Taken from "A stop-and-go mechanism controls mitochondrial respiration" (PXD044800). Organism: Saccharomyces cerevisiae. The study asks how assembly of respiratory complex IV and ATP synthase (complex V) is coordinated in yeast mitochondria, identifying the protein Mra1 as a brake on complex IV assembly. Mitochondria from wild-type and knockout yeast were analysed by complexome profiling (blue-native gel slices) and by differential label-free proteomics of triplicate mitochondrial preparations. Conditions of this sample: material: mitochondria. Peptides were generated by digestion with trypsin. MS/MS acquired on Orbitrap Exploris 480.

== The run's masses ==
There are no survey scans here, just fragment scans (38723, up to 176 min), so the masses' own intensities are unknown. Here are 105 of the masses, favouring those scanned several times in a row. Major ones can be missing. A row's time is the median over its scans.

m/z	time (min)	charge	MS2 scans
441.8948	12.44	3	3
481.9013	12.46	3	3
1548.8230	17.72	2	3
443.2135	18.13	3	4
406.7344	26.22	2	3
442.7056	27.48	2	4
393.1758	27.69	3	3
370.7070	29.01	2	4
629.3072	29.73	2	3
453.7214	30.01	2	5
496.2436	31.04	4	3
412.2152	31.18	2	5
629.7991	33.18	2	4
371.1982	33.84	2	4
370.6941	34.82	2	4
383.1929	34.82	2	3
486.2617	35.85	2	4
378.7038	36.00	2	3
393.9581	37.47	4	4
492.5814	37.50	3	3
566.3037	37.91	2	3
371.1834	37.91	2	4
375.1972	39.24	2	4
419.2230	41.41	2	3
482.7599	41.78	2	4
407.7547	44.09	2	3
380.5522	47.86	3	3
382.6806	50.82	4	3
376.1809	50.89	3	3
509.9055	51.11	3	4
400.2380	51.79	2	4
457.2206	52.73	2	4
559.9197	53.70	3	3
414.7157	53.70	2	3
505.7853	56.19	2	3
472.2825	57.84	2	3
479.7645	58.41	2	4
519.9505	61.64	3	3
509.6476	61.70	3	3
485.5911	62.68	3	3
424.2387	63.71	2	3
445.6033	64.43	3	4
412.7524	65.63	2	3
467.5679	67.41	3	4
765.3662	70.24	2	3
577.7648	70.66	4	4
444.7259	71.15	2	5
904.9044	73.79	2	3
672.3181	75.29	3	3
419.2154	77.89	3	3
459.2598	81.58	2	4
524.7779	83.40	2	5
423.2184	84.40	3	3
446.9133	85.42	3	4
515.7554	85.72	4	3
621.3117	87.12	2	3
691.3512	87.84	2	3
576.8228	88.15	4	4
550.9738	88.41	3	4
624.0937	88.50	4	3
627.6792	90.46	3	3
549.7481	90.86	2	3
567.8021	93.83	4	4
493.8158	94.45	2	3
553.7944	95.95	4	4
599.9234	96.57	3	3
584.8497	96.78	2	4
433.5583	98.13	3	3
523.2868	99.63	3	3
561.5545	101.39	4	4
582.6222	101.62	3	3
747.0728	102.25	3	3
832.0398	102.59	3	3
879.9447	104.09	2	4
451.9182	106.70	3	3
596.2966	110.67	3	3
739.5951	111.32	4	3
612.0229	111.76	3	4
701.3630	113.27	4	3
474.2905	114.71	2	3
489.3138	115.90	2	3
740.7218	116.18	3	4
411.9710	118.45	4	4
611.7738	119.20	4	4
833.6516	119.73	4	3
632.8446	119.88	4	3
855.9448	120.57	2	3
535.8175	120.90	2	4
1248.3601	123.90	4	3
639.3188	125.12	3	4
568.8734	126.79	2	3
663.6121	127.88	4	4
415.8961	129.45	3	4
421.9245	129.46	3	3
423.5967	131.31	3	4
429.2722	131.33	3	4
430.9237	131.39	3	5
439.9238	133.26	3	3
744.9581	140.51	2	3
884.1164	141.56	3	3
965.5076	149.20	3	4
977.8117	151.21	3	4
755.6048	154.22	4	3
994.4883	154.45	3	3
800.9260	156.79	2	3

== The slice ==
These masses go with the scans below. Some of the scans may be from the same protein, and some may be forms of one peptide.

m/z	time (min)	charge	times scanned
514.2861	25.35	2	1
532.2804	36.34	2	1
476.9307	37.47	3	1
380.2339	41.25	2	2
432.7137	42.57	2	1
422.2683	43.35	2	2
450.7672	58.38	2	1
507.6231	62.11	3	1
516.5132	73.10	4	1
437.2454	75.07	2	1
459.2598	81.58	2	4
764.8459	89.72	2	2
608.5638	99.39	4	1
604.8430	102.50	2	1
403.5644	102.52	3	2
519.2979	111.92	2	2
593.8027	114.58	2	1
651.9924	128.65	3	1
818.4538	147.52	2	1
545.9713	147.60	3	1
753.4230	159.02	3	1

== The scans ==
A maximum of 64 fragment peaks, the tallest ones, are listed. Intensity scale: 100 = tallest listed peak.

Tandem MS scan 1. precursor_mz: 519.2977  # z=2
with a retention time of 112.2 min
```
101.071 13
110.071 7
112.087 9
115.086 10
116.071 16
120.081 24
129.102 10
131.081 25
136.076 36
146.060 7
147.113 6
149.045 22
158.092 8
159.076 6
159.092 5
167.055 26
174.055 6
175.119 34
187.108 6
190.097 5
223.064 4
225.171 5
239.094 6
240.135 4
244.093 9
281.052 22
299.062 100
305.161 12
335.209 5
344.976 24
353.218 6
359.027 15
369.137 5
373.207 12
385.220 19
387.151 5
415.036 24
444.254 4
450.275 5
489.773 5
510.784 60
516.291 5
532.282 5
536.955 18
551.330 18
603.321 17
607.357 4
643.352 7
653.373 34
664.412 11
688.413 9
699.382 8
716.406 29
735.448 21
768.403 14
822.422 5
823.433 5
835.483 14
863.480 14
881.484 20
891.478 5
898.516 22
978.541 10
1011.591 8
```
Annotated peaks:
| m/z | ion |
|---|---|
| 175.119 | y1 |
| 653.373 | y5 |
| 768.403 | y6 |
| 881.484 | y7 |
| 385.220 | b3 |
| 532.282 | b4 |
| 603.321 | b5 |
| 716.406 | b6 |
| 863.480 | b7 |
| 158.092 | y1-NH3 |
| 305.161 | y2-NH3 |
| 699.382 | b6-NH3 |
| 688.413 | a6 |
| 835.483 | a7 |
| 510.784 | precursor-NH3^2 |
| 112.087 | R-NH3 immonium |
| 120.081 | F immonium |
Sequences that fit: {"RLDFALFR": 0.99}
Source protein: Small ribosomal subunit protein uS4m (NAM9, P27929)

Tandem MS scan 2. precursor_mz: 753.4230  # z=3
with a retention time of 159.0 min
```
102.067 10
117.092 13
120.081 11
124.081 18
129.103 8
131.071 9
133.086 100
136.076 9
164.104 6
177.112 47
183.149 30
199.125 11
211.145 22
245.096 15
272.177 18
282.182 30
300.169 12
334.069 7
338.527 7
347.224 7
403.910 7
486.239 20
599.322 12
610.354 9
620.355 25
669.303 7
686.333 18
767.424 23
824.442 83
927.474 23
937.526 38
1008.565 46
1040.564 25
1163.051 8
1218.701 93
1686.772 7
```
Annotated peaks:
| m/z | ion |
|---|---|
| 620.355 | y5 |
| 767.424 | y6 |
| 824.442 | y7 |
| 937.526 | y8 |
| 1008.565 | y9 |
| 1218.701 | y11 |
| 300.169 | b2 |
| 686.333 | b6 |
| 927.474 | b8 |
| 1040.564 | b9 |
| 272.177 | a2 |
| 183.149 | int IP-CO |
| 211.145 | int IP |
| 245.096 | int PM[+15.9949] |
| 282.182 | int PIA |
| 486.239 | int PM[+15.9949]LQ |
| 599.322 | int PM[+15.9949]LQI |
| 120.081 | F immonium |
Sequences that fit: {"WLAAPM[+15.9949]LQIPIALGFFNALR": 0.90}
Source protein: Mitochondrial inner membrane protein OXA1 (OXA1, P39952)

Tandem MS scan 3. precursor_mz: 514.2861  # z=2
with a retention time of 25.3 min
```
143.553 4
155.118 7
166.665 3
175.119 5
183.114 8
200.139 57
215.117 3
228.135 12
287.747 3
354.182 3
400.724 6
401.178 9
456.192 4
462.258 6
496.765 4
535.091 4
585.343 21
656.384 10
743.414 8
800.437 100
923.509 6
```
Annotated peaks:
| m/z | ion |
|---|---|
| 175.119 | y1 |
| 585.343 | y5 |
| 656.384 | y6 |
| 743.414 | y7 |
| 800.437 | y8 |
| 400.724 | y8^2 |
| 228.135 | b2 |
| 200.139 | a2 |
Sequences that fit: {"NIGSAPNAKR": 0.99}
Source protein: ATP synthase subunit f, mitochondrial (ATP17, Q06405)

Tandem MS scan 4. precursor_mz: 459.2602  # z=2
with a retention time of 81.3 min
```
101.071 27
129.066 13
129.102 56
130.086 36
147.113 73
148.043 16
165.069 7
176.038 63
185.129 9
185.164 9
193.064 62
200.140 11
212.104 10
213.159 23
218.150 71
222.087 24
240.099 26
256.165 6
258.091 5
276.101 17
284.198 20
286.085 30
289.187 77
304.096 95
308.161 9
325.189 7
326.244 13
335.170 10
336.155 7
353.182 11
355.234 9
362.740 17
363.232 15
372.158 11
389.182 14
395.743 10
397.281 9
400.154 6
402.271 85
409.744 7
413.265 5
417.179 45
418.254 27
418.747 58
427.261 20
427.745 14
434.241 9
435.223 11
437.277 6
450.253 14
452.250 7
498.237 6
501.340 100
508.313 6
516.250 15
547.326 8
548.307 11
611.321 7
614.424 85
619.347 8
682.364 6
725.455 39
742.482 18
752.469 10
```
Annotated peaks:
| m/z | ion |
|---|---|
| 147.113 | y1 |
| 218.150 | y2 |
| 289.187 | y3 |
| 402.271 | y4 |
| 501.340 | y5 |
| 614.424 | y6 |
| 742.482 | y7 |
| 176.038 | b1 |
| 304.096 | b2 |
| 417.179 | b3 |
| 516.250 | b4 |
| 129.102 | y1-H2O |
| 130.086 | y1-NH3 |
| 200.140 | y2-H2O |
| 725.455 | y7-NH3 |
| 363.232 | y7-NH3^2 |
| 240.099 | b2-CH4SO |
| 286.085 | b2-H2O |
| 353.182 | b3-CH4SO |
| 400.154 | b3-NH3 |
| 452.250 | b4-CH4SO |
| 498.237 | b4-H2O |
| 611.321 | b5-H2O |
| 682.364 | b6-H2O |
| 148.043 | a1 |
| 276.101 | a2 |
| 389.182 | a3 |
| 427.261 | precursor-CH4SO^2 |
| 450.253 | precursor-H2O^2 |
| 185.129 | int LA |
| 185.164 | int LV-CO |
| 213.159 | int LV |
| 256.165 | int LAA |
| 284.198 | int VLA |
| 326.244 | int LVL |
| 355.234 | int VLAA |
| 397.281 | int LVLA |
| 101.071 | Q immonium |
Sequences that fit: {"[+27.9949]-M[+15.9949]QLVLAAK": 0.90}
Source protein: ATP synthase subunit 9, mitochondrial (OLI1, P61829)

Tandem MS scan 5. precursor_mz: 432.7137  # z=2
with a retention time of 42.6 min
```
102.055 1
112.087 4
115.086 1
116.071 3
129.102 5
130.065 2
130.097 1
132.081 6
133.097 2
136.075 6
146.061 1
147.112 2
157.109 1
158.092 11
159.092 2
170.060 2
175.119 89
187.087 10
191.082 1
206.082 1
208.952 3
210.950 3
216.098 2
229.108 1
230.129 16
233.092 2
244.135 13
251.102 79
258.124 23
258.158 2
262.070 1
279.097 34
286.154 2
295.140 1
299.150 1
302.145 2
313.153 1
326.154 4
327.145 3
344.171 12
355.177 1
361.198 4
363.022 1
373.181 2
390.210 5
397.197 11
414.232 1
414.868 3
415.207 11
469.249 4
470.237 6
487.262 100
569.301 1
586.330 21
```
Annotated peaks:
| m/z | ion |
|---|---|
| 175.119 | y1 |
| 390.210 | y3 |
| 487.262 | y4 |
| 244.135 | y4^2 |
| 586.330 | y5 |
| 279.097 | b2 |
| 157.109 | y1-H2O |
| 158.092 | y1-NH3 |
| 286.154 | y2-NH3 |
| 373.181 | y3-NH3 |
| 469.249 | y4-H2O |
| 470.237 | y4-NH3 |
| 569.301 | y5-NH3 |
| 251.102 | a2 |
| 216.098 | int SQ |
| 295.140 | int PSQ-H2O |
| 313.153 | int PSQ |
| 112.087 | R-NH3 immonium |
| 136.075 | Y immonium |
Sequences that fit: {"DYVPSQR": 0.90}
Source protein: 2-oxoglutarate dehydrogenase, mitochondrial (KGD1, P20967)

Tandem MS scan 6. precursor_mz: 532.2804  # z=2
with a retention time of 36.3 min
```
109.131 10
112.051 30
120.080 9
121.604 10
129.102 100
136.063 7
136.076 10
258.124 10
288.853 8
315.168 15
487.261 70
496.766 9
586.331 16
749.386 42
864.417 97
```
Annotated peaks:
| m/z | ion |
|---|---|
| 487.261 | y4 |
| 586.331 | y5 |
| 749.386 | y6 |
| 864.417 | y7 |
| 496.766 | y8^2 |
| 315.168 | b3 |
| 136.076 | Y immonium |
Sequences that fit: {"AKDYVPSQR": 0.99}
Source protein: 2-oxoglutarate dehydrogenase, mitochondrial (KGD1, P20967)

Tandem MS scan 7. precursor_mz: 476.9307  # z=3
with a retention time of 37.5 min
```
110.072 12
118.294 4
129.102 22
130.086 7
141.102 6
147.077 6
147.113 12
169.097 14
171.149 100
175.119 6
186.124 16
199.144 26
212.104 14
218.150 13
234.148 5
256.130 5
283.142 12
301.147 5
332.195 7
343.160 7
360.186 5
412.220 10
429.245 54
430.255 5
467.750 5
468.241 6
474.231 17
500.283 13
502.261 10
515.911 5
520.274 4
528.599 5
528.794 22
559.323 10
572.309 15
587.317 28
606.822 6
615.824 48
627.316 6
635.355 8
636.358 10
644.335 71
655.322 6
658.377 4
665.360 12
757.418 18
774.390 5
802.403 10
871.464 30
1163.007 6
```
Annotated peaks:
| m/z | ion |
|---|---|
| 147.113 | y1 |
| 218.150 | y2 |
| 332.195 | y3 |
| 429.245 | y4 |
| 500.283 | y5 |
| 587.317 | y6 |
| 644.335 | y7 |
| 757.418 | y8 |
| 871.464 | y9 |
| 528.794 | y10^2 |
| 572.309 | y11^2 |
| 615.824 | y12^2 |
| 665.360 | y13^2 |
| 199.144 | b2 |
| 129.102 | y1-H2O |
| 130.086 | y1-NH3 |
| 412.220 | y4-NH3 |
| 627.316 | y7-NH3 |
| 520.274 | y10-NH3^2 |
| 606.822 | y12-H2O^2 |
| 171.149 | a2 |
| 141.102 | int AP-CO |
| 169.097 | int AP |
| 212.104 | int PN |
| 256.130 | int SAP |
| 283.142 | int APN |
| 360.186 | int SSK[+57.0215] |
| 474.231 | int SSK[+57.0215]N |
Sequences that fit: {"VVSSK[+57.0215]NIGSAPNAK": 0.90}
Source protein: ATP synthase subunit f, mitochondrial (ATP17, Q06405)

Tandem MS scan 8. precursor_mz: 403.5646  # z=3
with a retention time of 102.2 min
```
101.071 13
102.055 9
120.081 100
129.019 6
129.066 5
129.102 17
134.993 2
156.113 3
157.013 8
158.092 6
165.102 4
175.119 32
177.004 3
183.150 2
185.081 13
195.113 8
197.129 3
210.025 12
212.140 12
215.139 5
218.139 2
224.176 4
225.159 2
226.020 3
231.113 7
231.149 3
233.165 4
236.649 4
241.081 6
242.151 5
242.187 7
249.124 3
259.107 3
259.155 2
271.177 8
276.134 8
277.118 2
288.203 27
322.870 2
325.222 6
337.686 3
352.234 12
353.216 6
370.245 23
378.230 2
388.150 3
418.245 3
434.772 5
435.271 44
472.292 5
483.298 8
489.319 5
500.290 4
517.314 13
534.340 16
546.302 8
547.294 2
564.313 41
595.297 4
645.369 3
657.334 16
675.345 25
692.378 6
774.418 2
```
Annotated peaks:
| m/z | ion |
|---|---|
| 175.119 | y1 |
| 288.203 | y2 |
| 435.271 | y3 |
| 218.139 | y3^2 |
| 564.313 | y4 |
| 692.378 | y5 |
| 242.187 | b2 |
| 370.245 | b3 |
| 517.314 | b4 |
| 645.369 | b5 |
| 774.418 | b6 |
| 158.092 | y1-NH3 |
| 271.177 | y2-NH3 |
| 418.245 | y3-NH3 |
| 546.302 | y4-H2O |
| 547.294 | y4-NH3 |
| 675.345 | y5-NH3 |
| 337.686 | y5-H2O^2 |
| 224.176 | b2-H2O |
| 225.159 | b2-NH3 |
| 352.234 | b3-H2O |
| 353.216 | b3-NH3 |
| 500.290 | b4-NH3 |
| 489.319 | a4 |
| 242.151 | int LQ |
| 249.124 | int EF-CO |
| 259.107 | int EF-H2O |
| 276.134 | int QF |
| 277.118 | int EF |
| 101.071 | Q immonium |
| 102.055 | E immonium |
| 120.081 | F immonium |
Sequences that fit: {"KLQFQEFLR": 0.99}
Source protein: Small ribosomal subunit protein uS4m (NAM9, P27929)

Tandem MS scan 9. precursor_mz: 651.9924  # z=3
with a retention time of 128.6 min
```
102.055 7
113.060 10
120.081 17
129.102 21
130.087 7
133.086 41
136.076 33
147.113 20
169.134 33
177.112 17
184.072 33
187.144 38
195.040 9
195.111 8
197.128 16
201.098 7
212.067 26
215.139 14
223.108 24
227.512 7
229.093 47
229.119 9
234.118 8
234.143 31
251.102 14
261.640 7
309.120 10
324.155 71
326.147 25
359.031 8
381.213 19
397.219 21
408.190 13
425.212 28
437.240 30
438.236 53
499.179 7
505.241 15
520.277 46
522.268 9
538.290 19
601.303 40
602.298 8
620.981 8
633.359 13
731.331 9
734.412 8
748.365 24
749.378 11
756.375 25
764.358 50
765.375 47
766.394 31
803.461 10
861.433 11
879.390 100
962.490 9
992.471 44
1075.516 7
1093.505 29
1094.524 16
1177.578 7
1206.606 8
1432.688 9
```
Annotated peaks:
| m/z | ion |
|---|---|
| 147.113 | y1 |
| 234.143 | y2 |
| 381.213 | y3 |
| 438.236 | y4 |
| 601.303 | y5 |
| 764.358 | y6 |
| 879.390 | y7 |
| 992.471 | y8 |
| 1093.505 | y9 |
| 1206.606 | y10 |
| 1432.688 | y12 |
| 765.375 | y13^2 |
| 229.093 | b2 |
| 326.147 | b3 |
| 425.212 | b4 |
| 522.268 | b5 |
| 748.365 | b7 |
| 861.433 | b8 |
| 962.490 | b9 |
| 129.102 | y1-H2O |
| 130.087 | y1-NH3 |
| 1075.516 | y9-H2O |
| 756.375 | y13-H2O^2 |
| 212.067 | b2-NH3 |
| 309.120 | b3-NH3 |
| 408.190 | b4-NH3 |
| 505.241 | b5-NH3 |
| 602.298 | b6-NH3 |
| 731.331 | b7-NH3 |
| 201.098 | a2 |
| 397.219 | a4 |
| 169.134 | int PV-CO |
| 187.144 | int LT-CO |
| 195.111 | int PP |
| 197.128 | int PV |
| 215.139 | int LT |
| 229.119 | int LD |
| 324.155 | int PPE |
| 437.240 | int PPEL |
| 499.179 | int DYYG |
| 520.277 | int PVPPE |
| 538.290 | int PPELT |
| 633.359 | int PVPPEL |
| 102.055 | E immonium |
| 120.081 | F immonium |
| 136.076 | Y immonium |
Sequences that fit: {"NNPVPPELTLDYYGFSK": 0.99}
Source protein: 2-oxoglutarate dehydrogenase, mitochondrial (KGD1, P20967)

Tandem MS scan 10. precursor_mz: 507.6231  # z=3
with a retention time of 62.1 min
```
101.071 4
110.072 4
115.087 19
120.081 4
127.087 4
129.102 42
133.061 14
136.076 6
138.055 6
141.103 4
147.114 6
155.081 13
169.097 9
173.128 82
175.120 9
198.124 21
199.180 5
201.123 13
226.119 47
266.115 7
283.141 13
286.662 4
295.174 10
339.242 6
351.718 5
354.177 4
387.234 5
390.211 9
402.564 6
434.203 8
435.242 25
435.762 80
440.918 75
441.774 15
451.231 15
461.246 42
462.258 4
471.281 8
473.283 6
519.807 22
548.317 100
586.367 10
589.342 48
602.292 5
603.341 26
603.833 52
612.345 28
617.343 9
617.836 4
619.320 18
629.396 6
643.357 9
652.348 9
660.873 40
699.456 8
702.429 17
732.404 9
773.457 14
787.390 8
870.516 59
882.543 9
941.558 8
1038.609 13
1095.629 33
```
Annotated peaks:
| m/z | ion |
|---|---|
| 175.120 | y1 |
| 390.211 | y3 |
| 461.246 | y4 |
| 589.342 | y5 |
| 295.174 | y5^2 |
| 702.429 | y6 |
| 351.718 | y6^2 |
| 773.457 | y7 |
| 387.234 | y7^2 |
| 870.516 | y8 |
| 435.762 | y8^2 |
| 941.558 | y9 |
| 471.281 | y9^2 |
| 1038.609 | y10 |
| 519.807 | y10^2 |
| 1095.629 | y11 |
| 548.317 | y11^2 |
| 612.345 | y12^2 |
| 660.873 | y13^2 |
| 440.918 | y13^3 |
| 201.123 | b2 |
| 286.662 | y5-NH3^2 |
| 603.341 | y12-H2O^2 |
| 603.833 | y12-NH3^2 |
| 173.128 | a2 |
| 127.087 | int GP-CO |
| 141.103 | int PA-CO |
| 155.081 | int GP |
| 169.097 | int PA |
| 198.124 | int PQ-CO |
| 226.119 | int PQ |
| 283.141 | int PQG |
| 354.177 | int QGPA |
| 451.231 | int PQGPA |
| 101.071 | Q immonium |
Sequences that fit: {"SLPQGPAPAIKANTR": 0.99}
Source protein: ATP synthase subunit f, mitochondrial (ATP17, Q06405)

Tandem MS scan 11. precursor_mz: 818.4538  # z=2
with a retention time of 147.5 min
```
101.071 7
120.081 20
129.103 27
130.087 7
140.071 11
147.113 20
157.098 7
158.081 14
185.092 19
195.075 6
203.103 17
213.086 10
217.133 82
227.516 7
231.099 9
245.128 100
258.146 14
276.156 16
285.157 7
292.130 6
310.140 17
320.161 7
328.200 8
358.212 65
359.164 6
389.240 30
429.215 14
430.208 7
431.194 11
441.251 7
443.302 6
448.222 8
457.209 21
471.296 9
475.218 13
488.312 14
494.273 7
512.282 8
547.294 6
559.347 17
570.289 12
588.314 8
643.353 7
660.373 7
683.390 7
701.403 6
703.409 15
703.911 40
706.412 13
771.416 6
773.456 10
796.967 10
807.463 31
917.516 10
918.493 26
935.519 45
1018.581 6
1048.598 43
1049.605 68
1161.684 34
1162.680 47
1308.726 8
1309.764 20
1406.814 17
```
Annotated peaks:
| m/z | ion |
|---|---|
| 147.113 | y1 |
| 276.156 | y2 |
| 389.240 | y3 |
| 488.312 | y4 |
| 559.347 | y5 |
| 706.412 | y6 |
| 807.463 | y7 |
| 935.519 | y8 |
| 1048.598 | y9 |
| 1161.684 | y10 |
| 703.409 | y12^2 |
| 231.099 | b2 |
| 475.218 | b4 |
| 588.314 | b5 |
| 129.103 | y1-H2O |
| 130.087 | y1-NH3 |
| 258.146 | y2-H2O |
| 917.516 | y8-H2O |
| 918.493 | y8-NH3 |
| 213.086 | b2-H2O |
| 310.140 | b3-H2O |
| 457.209 | b4-H2O |
| 570.289 | b5-H2O |
| 683.390 | b6-H2O |
| 203.103 | a2 |
| 320.161 | int TFA |
| 358.212 | int PFL |
| 448.222 | int QTFA |
| 471.296 | int PFLL |
| 101.071 | Q immonium |
| 120.081 | F immonium |
| 1162.680 | y10 M+1 |
Sequences that fit: {"ETPFLLQTFAVLEK": 0.99}
Source protein: Small ribosomal subunit protein uS4m (NAM9, P27929)

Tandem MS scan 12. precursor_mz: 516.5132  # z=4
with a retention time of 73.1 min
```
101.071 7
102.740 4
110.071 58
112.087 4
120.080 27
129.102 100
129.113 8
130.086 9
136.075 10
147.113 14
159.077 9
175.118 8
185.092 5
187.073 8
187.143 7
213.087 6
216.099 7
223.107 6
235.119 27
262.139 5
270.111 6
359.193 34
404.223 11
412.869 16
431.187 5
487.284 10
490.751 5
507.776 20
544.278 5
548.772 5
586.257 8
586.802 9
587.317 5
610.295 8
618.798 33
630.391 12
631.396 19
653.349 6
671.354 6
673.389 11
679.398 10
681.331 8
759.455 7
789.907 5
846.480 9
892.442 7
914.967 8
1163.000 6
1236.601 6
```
Annotated peaks:
| m/z | ion |
|---|---|
| 147.113 | y1 |
| 262.139 | y2 |
| 359.193 | y3 |
| 487.284 | y4 |
| 673.389 | y6 |
| 1236.601 | y11 |
| 618.798 | y11^2 |
| 412.869 | y11^3 |
| 789.907 | y14^2 |
| 914.967 | y16^2 |
| 235.119 | b2 |
| 586.257 | b5 |
| 548.772 | b10^2 |
| 129.102 | y1-H2O |
| 130.086 | y1-NH3 |
| 586.802 | y11-CH4SO^2 |
| 610.295 | y11-NH3^2 |
| 681.331 | b6-H2O |
| 892.442 | b16-H2O^2 |
| 185.092 | int PS |
| 213.087 | int PD |
| 270.111 | int PGD |
| 110.071 | H immonium |
| 120.080 | F immonium |
| 136.075 | Y immonium |
Sequences that fit: {"HPSYTLKPGDM[+15.9949]FSVKPDK": 0.99}
Source protein: Small ribosomal subunit protein uS4m (NAM9, P27929)

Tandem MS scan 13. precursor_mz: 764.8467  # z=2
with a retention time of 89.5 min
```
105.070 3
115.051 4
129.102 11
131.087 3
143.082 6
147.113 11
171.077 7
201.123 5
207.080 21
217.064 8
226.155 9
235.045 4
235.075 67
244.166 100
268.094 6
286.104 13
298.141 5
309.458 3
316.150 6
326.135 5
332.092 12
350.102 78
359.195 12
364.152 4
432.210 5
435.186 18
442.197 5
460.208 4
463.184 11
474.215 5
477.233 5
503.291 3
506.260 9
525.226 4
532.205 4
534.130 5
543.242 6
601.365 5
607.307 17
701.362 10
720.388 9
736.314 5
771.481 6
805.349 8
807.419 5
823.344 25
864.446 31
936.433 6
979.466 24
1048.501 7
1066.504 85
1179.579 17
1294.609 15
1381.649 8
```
Annotated peaks:
| m/z | ion |
|---|---|
| 147.113 | y1 |
| 244.166 | y2 |
| 359.195 | y3 |
| 506.260 | y4 |
| 607.307 | y5 |
| 720.388 | y6 |
| 807.419 | y7 |
| 864.446 | y8 |
| 979.466 | y9 |
| 1066.504 | y10 |
| 1179.579 | y11 |
| 1294.609 | y12 |
| 1381.649 | y13 |
| 235.075 | b2 |
| 350.102 | b3 |
| 463.184 | b4 |
| 129.102 | y1-H2O |
| 226.155 | y2-H2O |
| 1048.501 | y10-H2O |
| 171.077 | b2-CH4SO |
| 217.064 | b2-H2O |
| 286.104 | b3-CH4SO |
| 332.092 | b3-H2O |
| 532.205 | b5-H2O |
| 207.080 | a2 |
| 201.123 | int IS |
| 298.141 | int SDI-H2O |
| 316.150 | int SDI |
| 364.152 | int TFD |
| 477.233 | int LTFD |
Sequences that fit: {"M[+15.9949]SDISDGSLTFDPK": 0.99}
Source protein: Small ribosomal subunit protein uS4m (NAM9, P27929)

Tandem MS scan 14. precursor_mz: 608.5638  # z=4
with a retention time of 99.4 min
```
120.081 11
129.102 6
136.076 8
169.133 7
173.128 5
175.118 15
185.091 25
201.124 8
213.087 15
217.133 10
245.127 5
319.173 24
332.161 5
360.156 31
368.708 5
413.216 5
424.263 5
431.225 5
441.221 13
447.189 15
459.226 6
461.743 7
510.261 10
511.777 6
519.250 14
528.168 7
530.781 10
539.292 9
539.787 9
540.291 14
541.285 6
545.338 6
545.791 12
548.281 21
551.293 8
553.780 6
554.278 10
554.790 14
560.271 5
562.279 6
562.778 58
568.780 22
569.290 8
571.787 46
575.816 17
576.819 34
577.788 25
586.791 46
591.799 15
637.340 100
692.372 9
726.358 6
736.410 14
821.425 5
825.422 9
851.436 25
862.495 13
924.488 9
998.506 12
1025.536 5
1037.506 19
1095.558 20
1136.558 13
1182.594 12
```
Annotated peaks:
| m/z | ion |
|---|---|
| 175.118 | y1 |
| 441.221 | y3 |
| 540.291 | y4 |
| 637.340 | y5 |
| 319.173 | y5^2 |
| 736.410 | y6 |
| 368.708 | y6^2 |
| 851.436 | y7 |
| 998.506 | y8 |
| 1095.558 | y9 |
| 548.281 | y9^2 |
| 1182.594 | y10 |
| 591.799 | y10^2 |
| 530.781 | y19^4 |
| 213.087 | b2 |
| 539.292 | b5 |
| 821.425 | b8 |
| 1037.506 | b10 |
| 519.250 | b10^2 |
| 1136.558 | b11 |
| 568.780 | b11^2 |
| 560.271 | b11-NH3^2 |
| 185.091 | a2 |
| 173.128 | int IS-CO |
| 201.124 | int IS |
| 217.133 | int PF-CO |
| 245.127 | int PF |
| 332.161 | int SPF |
| 360.156 | int PFD |
| 424.263 | int PVAR |
| 447.189 | int SPFD |
| 459.226 | int PFDV |
| 120.081 | F immonium |
Sequences that fit: {"DPVARPGQSEVISPFDVPVHER": 0.99}
Source protein: Small ribosomal subunit protein uS4m (NAM9, P27929)

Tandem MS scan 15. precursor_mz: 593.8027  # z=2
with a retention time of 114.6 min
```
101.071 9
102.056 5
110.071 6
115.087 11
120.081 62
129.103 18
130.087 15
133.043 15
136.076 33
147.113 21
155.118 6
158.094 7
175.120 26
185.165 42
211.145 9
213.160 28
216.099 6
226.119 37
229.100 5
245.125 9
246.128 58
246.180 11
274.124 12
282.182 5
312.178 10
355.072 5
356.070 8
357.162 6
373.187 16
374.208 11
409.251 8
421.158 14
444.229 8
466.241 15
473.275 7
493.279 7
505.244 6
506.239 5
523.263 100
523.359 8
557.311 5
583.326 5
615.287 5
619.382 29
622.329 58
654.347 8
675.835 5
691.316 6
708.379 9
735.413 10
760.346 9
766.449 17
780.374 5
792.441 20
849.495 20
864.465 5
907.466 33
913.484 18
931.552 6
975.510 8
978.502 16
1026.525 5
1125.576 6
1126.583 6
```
Annotated peaks:
| m/z | ion |
|---|---|
| 147.113 | y1 |
| 246.180 | y2 |
| 409.251 | y3 |
| 619.382 | y5 |
| 766.449 | y6 |
| 913.484 | y7 |
| 274.124 | b2 |
| 421.158 | b3 |
| 129.103 | y1-H2O |
| 130.087 | y1-NH3 |
| 849.495 | y7-CH4SO |
| 357.162 | b3-CH4SO |
| 760.346 | b6-H2O |
| 133.043 | a1 |
| 246.128 | a2 |
| 374.208 | int PLY |
| 473.275 | int PLYV |
| 120.081 | F immonium |
| 136.076 | Y immonium |
Sequences that fit: {"C[+57.0215]LM[+15.9949]FPLYVK": 0.99}
Source protein: Mitochondrial inner membrane protein OXA1 (OXA1, P39952)

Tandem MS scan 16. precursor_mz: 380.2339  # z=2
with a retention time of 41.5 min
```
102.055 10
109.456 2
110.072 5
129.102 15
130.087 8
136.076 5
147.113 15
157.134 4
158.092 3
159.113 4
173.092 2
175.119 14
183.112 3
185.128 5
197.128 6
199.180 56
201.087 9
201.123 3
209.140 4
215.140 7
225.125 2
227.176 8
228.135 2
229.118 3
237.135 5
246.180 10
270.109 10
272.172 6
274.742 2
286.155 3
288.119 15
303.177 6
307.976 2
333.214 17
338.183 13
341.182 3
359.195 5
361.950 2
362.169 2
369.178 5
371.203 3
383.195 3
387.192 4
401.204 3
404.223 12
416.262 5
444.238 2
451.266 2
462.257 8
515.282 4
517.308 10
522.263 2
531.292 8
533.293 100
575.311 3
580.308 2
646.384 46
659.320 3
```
Annotated peaks:
| m/z | ion |
|---|---|
| 147.113 | y1 |
| 246.180 | y2 |
| 333.214 | y3 |
| 462.257 | y4 |
| 533.293 | y5 |
| 646.384 | y6 |
| 227.176 | b2 |
| 129.102 | y1-H2O |
| 130.087 | y1-NH3 |
| 515.282 | y5-H2O |
| 199.180 | a2 |
| 157.134 | int IA-CO |
| 173.092 | int AE-CO |
| 185.128 | int IA |
| 201.087 | int AE |
| 270.109 | int AES-H2O |
| 288.119 | int AES |
| 401.204 | int IAES |
| 102.055 | E immonium |
Sequences that fit: {"IIAESVK": 0.50, "ILAESVK": 0.50}
Mass alone cannot separate the I and L versions.
Source protein: Small ribosomal subunit protein uS4m (NAM9, P27929)

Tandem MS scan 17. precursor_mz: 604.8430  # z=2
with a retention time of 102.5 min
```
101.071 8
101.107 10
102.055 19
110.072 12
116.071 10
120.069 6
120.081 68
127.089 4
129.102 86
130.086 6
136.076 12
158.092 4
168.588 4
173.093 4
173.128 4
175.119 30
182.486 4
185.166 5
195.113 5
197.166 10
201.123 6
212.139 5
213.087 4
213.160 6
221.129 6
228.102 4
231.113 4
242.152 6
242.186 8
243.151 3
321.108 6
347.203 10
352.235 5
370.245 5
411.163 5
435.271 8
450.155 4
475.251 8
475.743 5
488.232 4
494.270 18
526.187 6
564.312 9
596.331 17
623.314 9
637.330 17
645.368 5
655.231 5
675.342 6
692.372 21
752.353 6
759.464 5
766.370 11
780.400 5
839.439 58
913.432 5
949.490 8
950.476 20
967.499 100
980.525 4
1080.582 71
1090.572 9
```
The same neutral mass as scan 8, in a different charge state and at about the same time. Shared peaks include scan 8's b2, b3, b5, y1, y3, y4 and y5.
Annotated peaks:
| m/z | ion |
|---|---|
| 175.119 | y1 |
| 435.271 | y3 |
| 564.312 | y4 |
| 692.372 | y5 |
| 839.439 | y6 |
| 967.499 | y7 |
| 1080.582 | y8 |
| 242.186 | b2 |
| 370.245 | b3 |
| 645.368 | b5 |
| 158.092 | y1-NH3 |
| 675.342 | y5-NH3 |
| 949.490 | y7-H2O |
| 950.476 | y7-NH3 |
| 475.251 | y7-H2O^2 |
| 475.743 | y7-NH3^2 |
| 352.235 | b3-H2O |
| 101.107 | a1 |
| 596.331 | precursor-NH3^2 |
| 101.071 | Q immonium |
| 102.055 | E immonium |
| 120.081 | F immonium |
Sequences that fit: {"KLQFQEFLR": 0.99}
Source protein: Small ribosomal subunit protein uS4m (NAM9, P27929)

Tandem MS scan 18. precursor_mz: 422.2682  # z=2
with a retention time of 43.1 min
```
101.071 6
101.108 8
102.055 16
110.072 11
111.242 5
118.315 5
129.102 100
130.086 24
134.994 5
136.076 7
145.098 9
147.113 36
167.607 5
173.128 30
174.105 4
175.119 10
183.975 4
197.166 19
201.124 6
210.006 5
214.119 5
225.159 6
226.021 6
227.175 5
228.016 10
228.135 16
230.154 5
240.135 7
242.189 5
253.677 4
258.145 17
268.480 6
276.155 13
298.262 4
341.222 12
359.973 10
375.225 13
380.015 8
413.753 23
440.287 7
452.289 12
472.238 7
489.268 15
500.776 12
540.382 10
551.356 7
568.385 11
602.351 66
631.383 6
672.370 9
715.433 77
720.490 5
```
Annotated peaks:
| m/z | ion |
|---|---|
| 147.113 | y1 |
| 276.155 | y2 |
| 375.225 | y3 |
| 489.268 | y4 |
| 602.351 | y5 |
| 715.433 | y6 |
| 242.189 | b2 |
| 568.385 | b5 |
| 129.102 | y1-H2O |
| 130.086 | y1-NH3 |
| 258.145 | y2-H2O |
| 472.238 | y4-NH3 |
| 225.159 | b2-NH3 |
| 452.289 | b4-NH3 |
| 551.356 | b5-NH3 |
| 101.108 | a1 |
| 413.753 | precursor-NH3^2 |
| 214.119 | int NV |
| 227.175 | int LL |
| 228.135 | int LN |
| 341.222 | int LLN |
| 440.287 | int LLNV |
| 102.055 | E immonium |
Sequences that fit: {"KLLNVEK": 0.99}
Source protein: Small ribosomal subunit protein uS4m (NAM9, P27929)

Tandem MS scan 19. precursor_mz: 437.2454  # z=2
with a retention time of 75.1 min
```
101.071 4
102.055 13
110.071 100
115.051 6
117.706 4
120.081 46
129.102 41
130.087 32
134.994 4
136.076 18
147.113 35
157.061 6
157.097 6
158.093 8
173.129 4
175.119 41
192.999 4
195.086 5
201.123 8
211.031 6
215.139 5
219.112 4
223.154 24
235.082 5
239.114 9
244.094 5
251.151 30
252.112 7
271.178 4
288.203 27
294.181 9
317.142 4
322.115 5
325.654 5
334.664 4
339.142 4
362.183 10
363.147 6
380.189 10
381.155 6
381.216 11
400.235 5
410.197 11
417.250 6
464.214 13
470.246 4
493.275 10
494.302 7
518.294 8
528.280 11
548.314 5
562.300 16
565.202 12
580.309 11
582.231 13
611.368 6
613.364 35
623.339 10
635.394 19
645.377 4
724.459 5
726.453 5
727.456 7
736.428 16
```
Annotated peaks:
| m/z | ion |
|---|---|
| 147.113 | y1 |
| 294.181 | y2 |
| 381.216 | y3 |
| 494.302 | y4 |
| 623.339 | y5 |
| 736.428 | y6 |
| 251.151 | b2 |
| 380.189 | b3 |
| 493.275 | b4 |
| 580.309 | b5 |
| 129.102 | y1-H2O |
| 130.087 | y1-NH3 |
| 362.183 | b3-H2O |
| 562.300 | b5-H2O |
| 223.154 | a2 |
| 173.129 | int IS-CO |
| 201.123 | int IS |
| 102.055 | E immonium |
| 110.071 | H immonium |
| 120.081 | F immonium |
Sequences that fit: {"HLEISFK": 0.99}
Source protein: Small ribosomal subunit protein uS4m (NAM9, P27929)

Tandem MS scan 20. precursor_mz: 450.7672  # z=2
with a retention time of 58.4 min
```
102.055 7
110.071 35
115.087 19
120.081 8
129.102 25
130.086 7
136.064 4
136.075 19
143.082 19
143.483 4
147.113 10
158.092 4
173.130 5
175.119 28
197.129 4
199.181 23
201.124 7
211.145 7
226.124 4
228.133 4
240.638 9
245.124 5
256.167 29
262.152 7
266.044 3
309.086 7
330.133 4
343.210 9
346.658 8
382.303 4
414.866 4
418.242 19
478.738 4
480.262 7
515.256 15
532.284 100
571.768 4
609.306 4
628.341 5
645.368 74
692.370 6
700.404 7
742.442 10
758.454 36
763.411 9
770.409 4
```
Annotated peaks:
| m/z | ion |
|---|---|
| 175.119 | y1 |
| 262.152 | y2 |
| 418.242 | y4 |
| 532.284 | y5 |
| 645.368 | y6 |
| 758.454 | y7 |
| 143.082 | b2 |
| 256.167 | b3 |
| 158.092 | y1-NH3 |
| 245.124 | y2-NH3 |
| 343.210 | y3-H2O |
| 515.256 | y5-NH3 |
| 628.341 | y6-NH3 |
| 115.087 | a2 |
| 228.133 | int IN |
Sequences that fit: {"AALINGVSR": 0.99}
Source protein: ATP synthase subunit 9, mitochondrial (OLI1, P61829)

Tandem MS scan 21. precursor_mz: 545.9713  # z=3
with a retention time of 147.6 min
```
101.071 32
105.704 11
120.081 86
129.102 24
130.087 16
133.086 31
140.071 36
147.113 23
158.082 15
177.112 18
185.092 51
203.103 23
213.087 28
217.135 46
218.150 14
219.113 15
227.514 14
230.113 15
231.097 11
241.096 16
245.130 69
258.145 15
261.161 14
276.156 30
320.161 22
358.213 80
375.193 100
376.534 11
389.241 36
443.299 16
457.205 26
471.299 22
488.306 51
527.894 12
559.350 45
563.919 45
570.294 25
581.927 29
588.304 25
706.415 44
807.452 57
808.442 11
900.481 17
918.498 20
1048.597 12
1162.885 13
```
Same neutral mass as scan 11, at another charge and at about the same time. Shared peaks include scan 11's y1, y2, y3, y4, y5, y6, y7 and y9.
Annotated peaks:
| m/z | ion |
|---|---|
| 147.113 | y1 |
| 276.156 | y2 |
| 389.241 | y3 |
| 488.306 | y4 |
| 559.350 | y5 |
| 706.415 | y6 |
| 807.452 | y7 |
| 1048.597 | y9 |
| 231.097 | b2 |
| 588.304 | b5 |
| 129.102 | y1-H2O |
| 130.087 | y1-NH3 |
| 258.145 | y2-H2O |
| 918.498 | y8-NH3 |
| 213.087 | b2-H2O |
| 457.205 | b4-H2O |
| 570.294 | b5-H2O |
| 203.103 | a2 |
| 217.135 | int PF-CO |
| 219.113 | int FA |
| 230.113 | int QT |
| 245.130 | int PF |
| 261.161 | int FL |
| 320.161 | int TFA |
| 358.213 | int PFL |
| 471.299 | int PFLL |
| 101.071 | Q immonium |
| 120.081 | F immonium |
Sequences that fit: {"ETPFLLQTFAVLEK": 0.99}
Source protein: Small ribosomal subunit protein uS4m (NAM9, P27929)

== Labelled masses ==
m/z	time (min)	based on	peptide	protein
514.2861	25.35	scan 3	NIGSAPNAKR	ATP17
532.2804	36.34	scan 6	AKDYVPSQR	KGD1
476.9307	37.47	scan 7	VVSSK[+57.0215]NIGSAPNAK	ATP17
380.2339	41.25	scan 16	IIAESVK (I or L uncertain)	NAM9
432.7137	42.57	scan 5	DYVPSQR	KGD1
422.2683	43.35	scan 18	KLLNVEK	NAM9
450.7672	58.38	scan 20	AALINGVSR	OLI1
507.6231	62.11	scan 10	SLPQGPAPAIKANTR	ATP17
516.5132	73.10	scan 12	HPSYTLKPGDM[+15.9949]FSVKPDK	NAM9
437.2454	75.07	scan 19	HLEISFK	NAM9
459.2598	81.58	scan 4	[+27.9949]-M[+15.9949]QLVLAAK	OLI1
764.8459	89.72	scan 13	M[+15.9949]SDISDGSLTFDPK	NAM9
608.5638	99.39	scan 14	DPVARPGQSEVISPFDVPVHER	NAM9
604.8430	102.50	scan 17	KLQFQEFLR	NAM9
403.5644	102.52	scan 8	KLQFQEFLR	NAM9
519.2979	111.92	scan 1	RLDFALFR	NAM9
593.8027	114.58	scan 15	C[+57.0215]LM[+15.9949]FPLYVK	OXA1
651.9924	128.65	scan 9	NNPVPPELTLDYYGFSK	KGD1
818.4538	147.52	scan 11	ETPFLLQTFAVLEK	NAM9
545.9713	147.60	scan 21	ETPFLLQTFAVLEK	NAM9
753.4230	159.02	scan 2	WLAAPM[+15.9949]LQIPIALGFFNALR	OXA1

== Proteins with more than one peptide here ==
- Scans 1, 8, 11, 12, 13, 14, 16, 17, 18, 19 and 21: 9 peptides of Small ribosomal subunit protein uS4m (NAM9, P27929). These scans cover residues 90-111, 139-156, 214-222, 247-253, 342-348, 362-375, 440-446 and 455-476 of its 486 residues.
- Scans 2 and 15: 2 peptides of Mitochondrial inner membrane protein OXA1 (OXA1, P39952). These scans cover residues 141-149 and 200-219 of its 402 residues.
- Scans 3, 7 and 10: 3 peptides of ATP synthase subunit f, mitochondrial (ATP17, Q06405). These scans cover residues 15-29 and 39-53 of its 101 residues.
- Scans 4 and 20: 2 peptides of ATP synthase subunit 9, mitochondrial (OLI1, P61829). These scans cover residues 1-8 and 31-39 of its 76 residues.
- Scans 5, 6 and 9: 3 peptides of 2-oxoglutarate dehydrogenase, mitochondrial (KGD1, P20967). These scans cover residues 154-170 and 568-576 of its 1014 residues.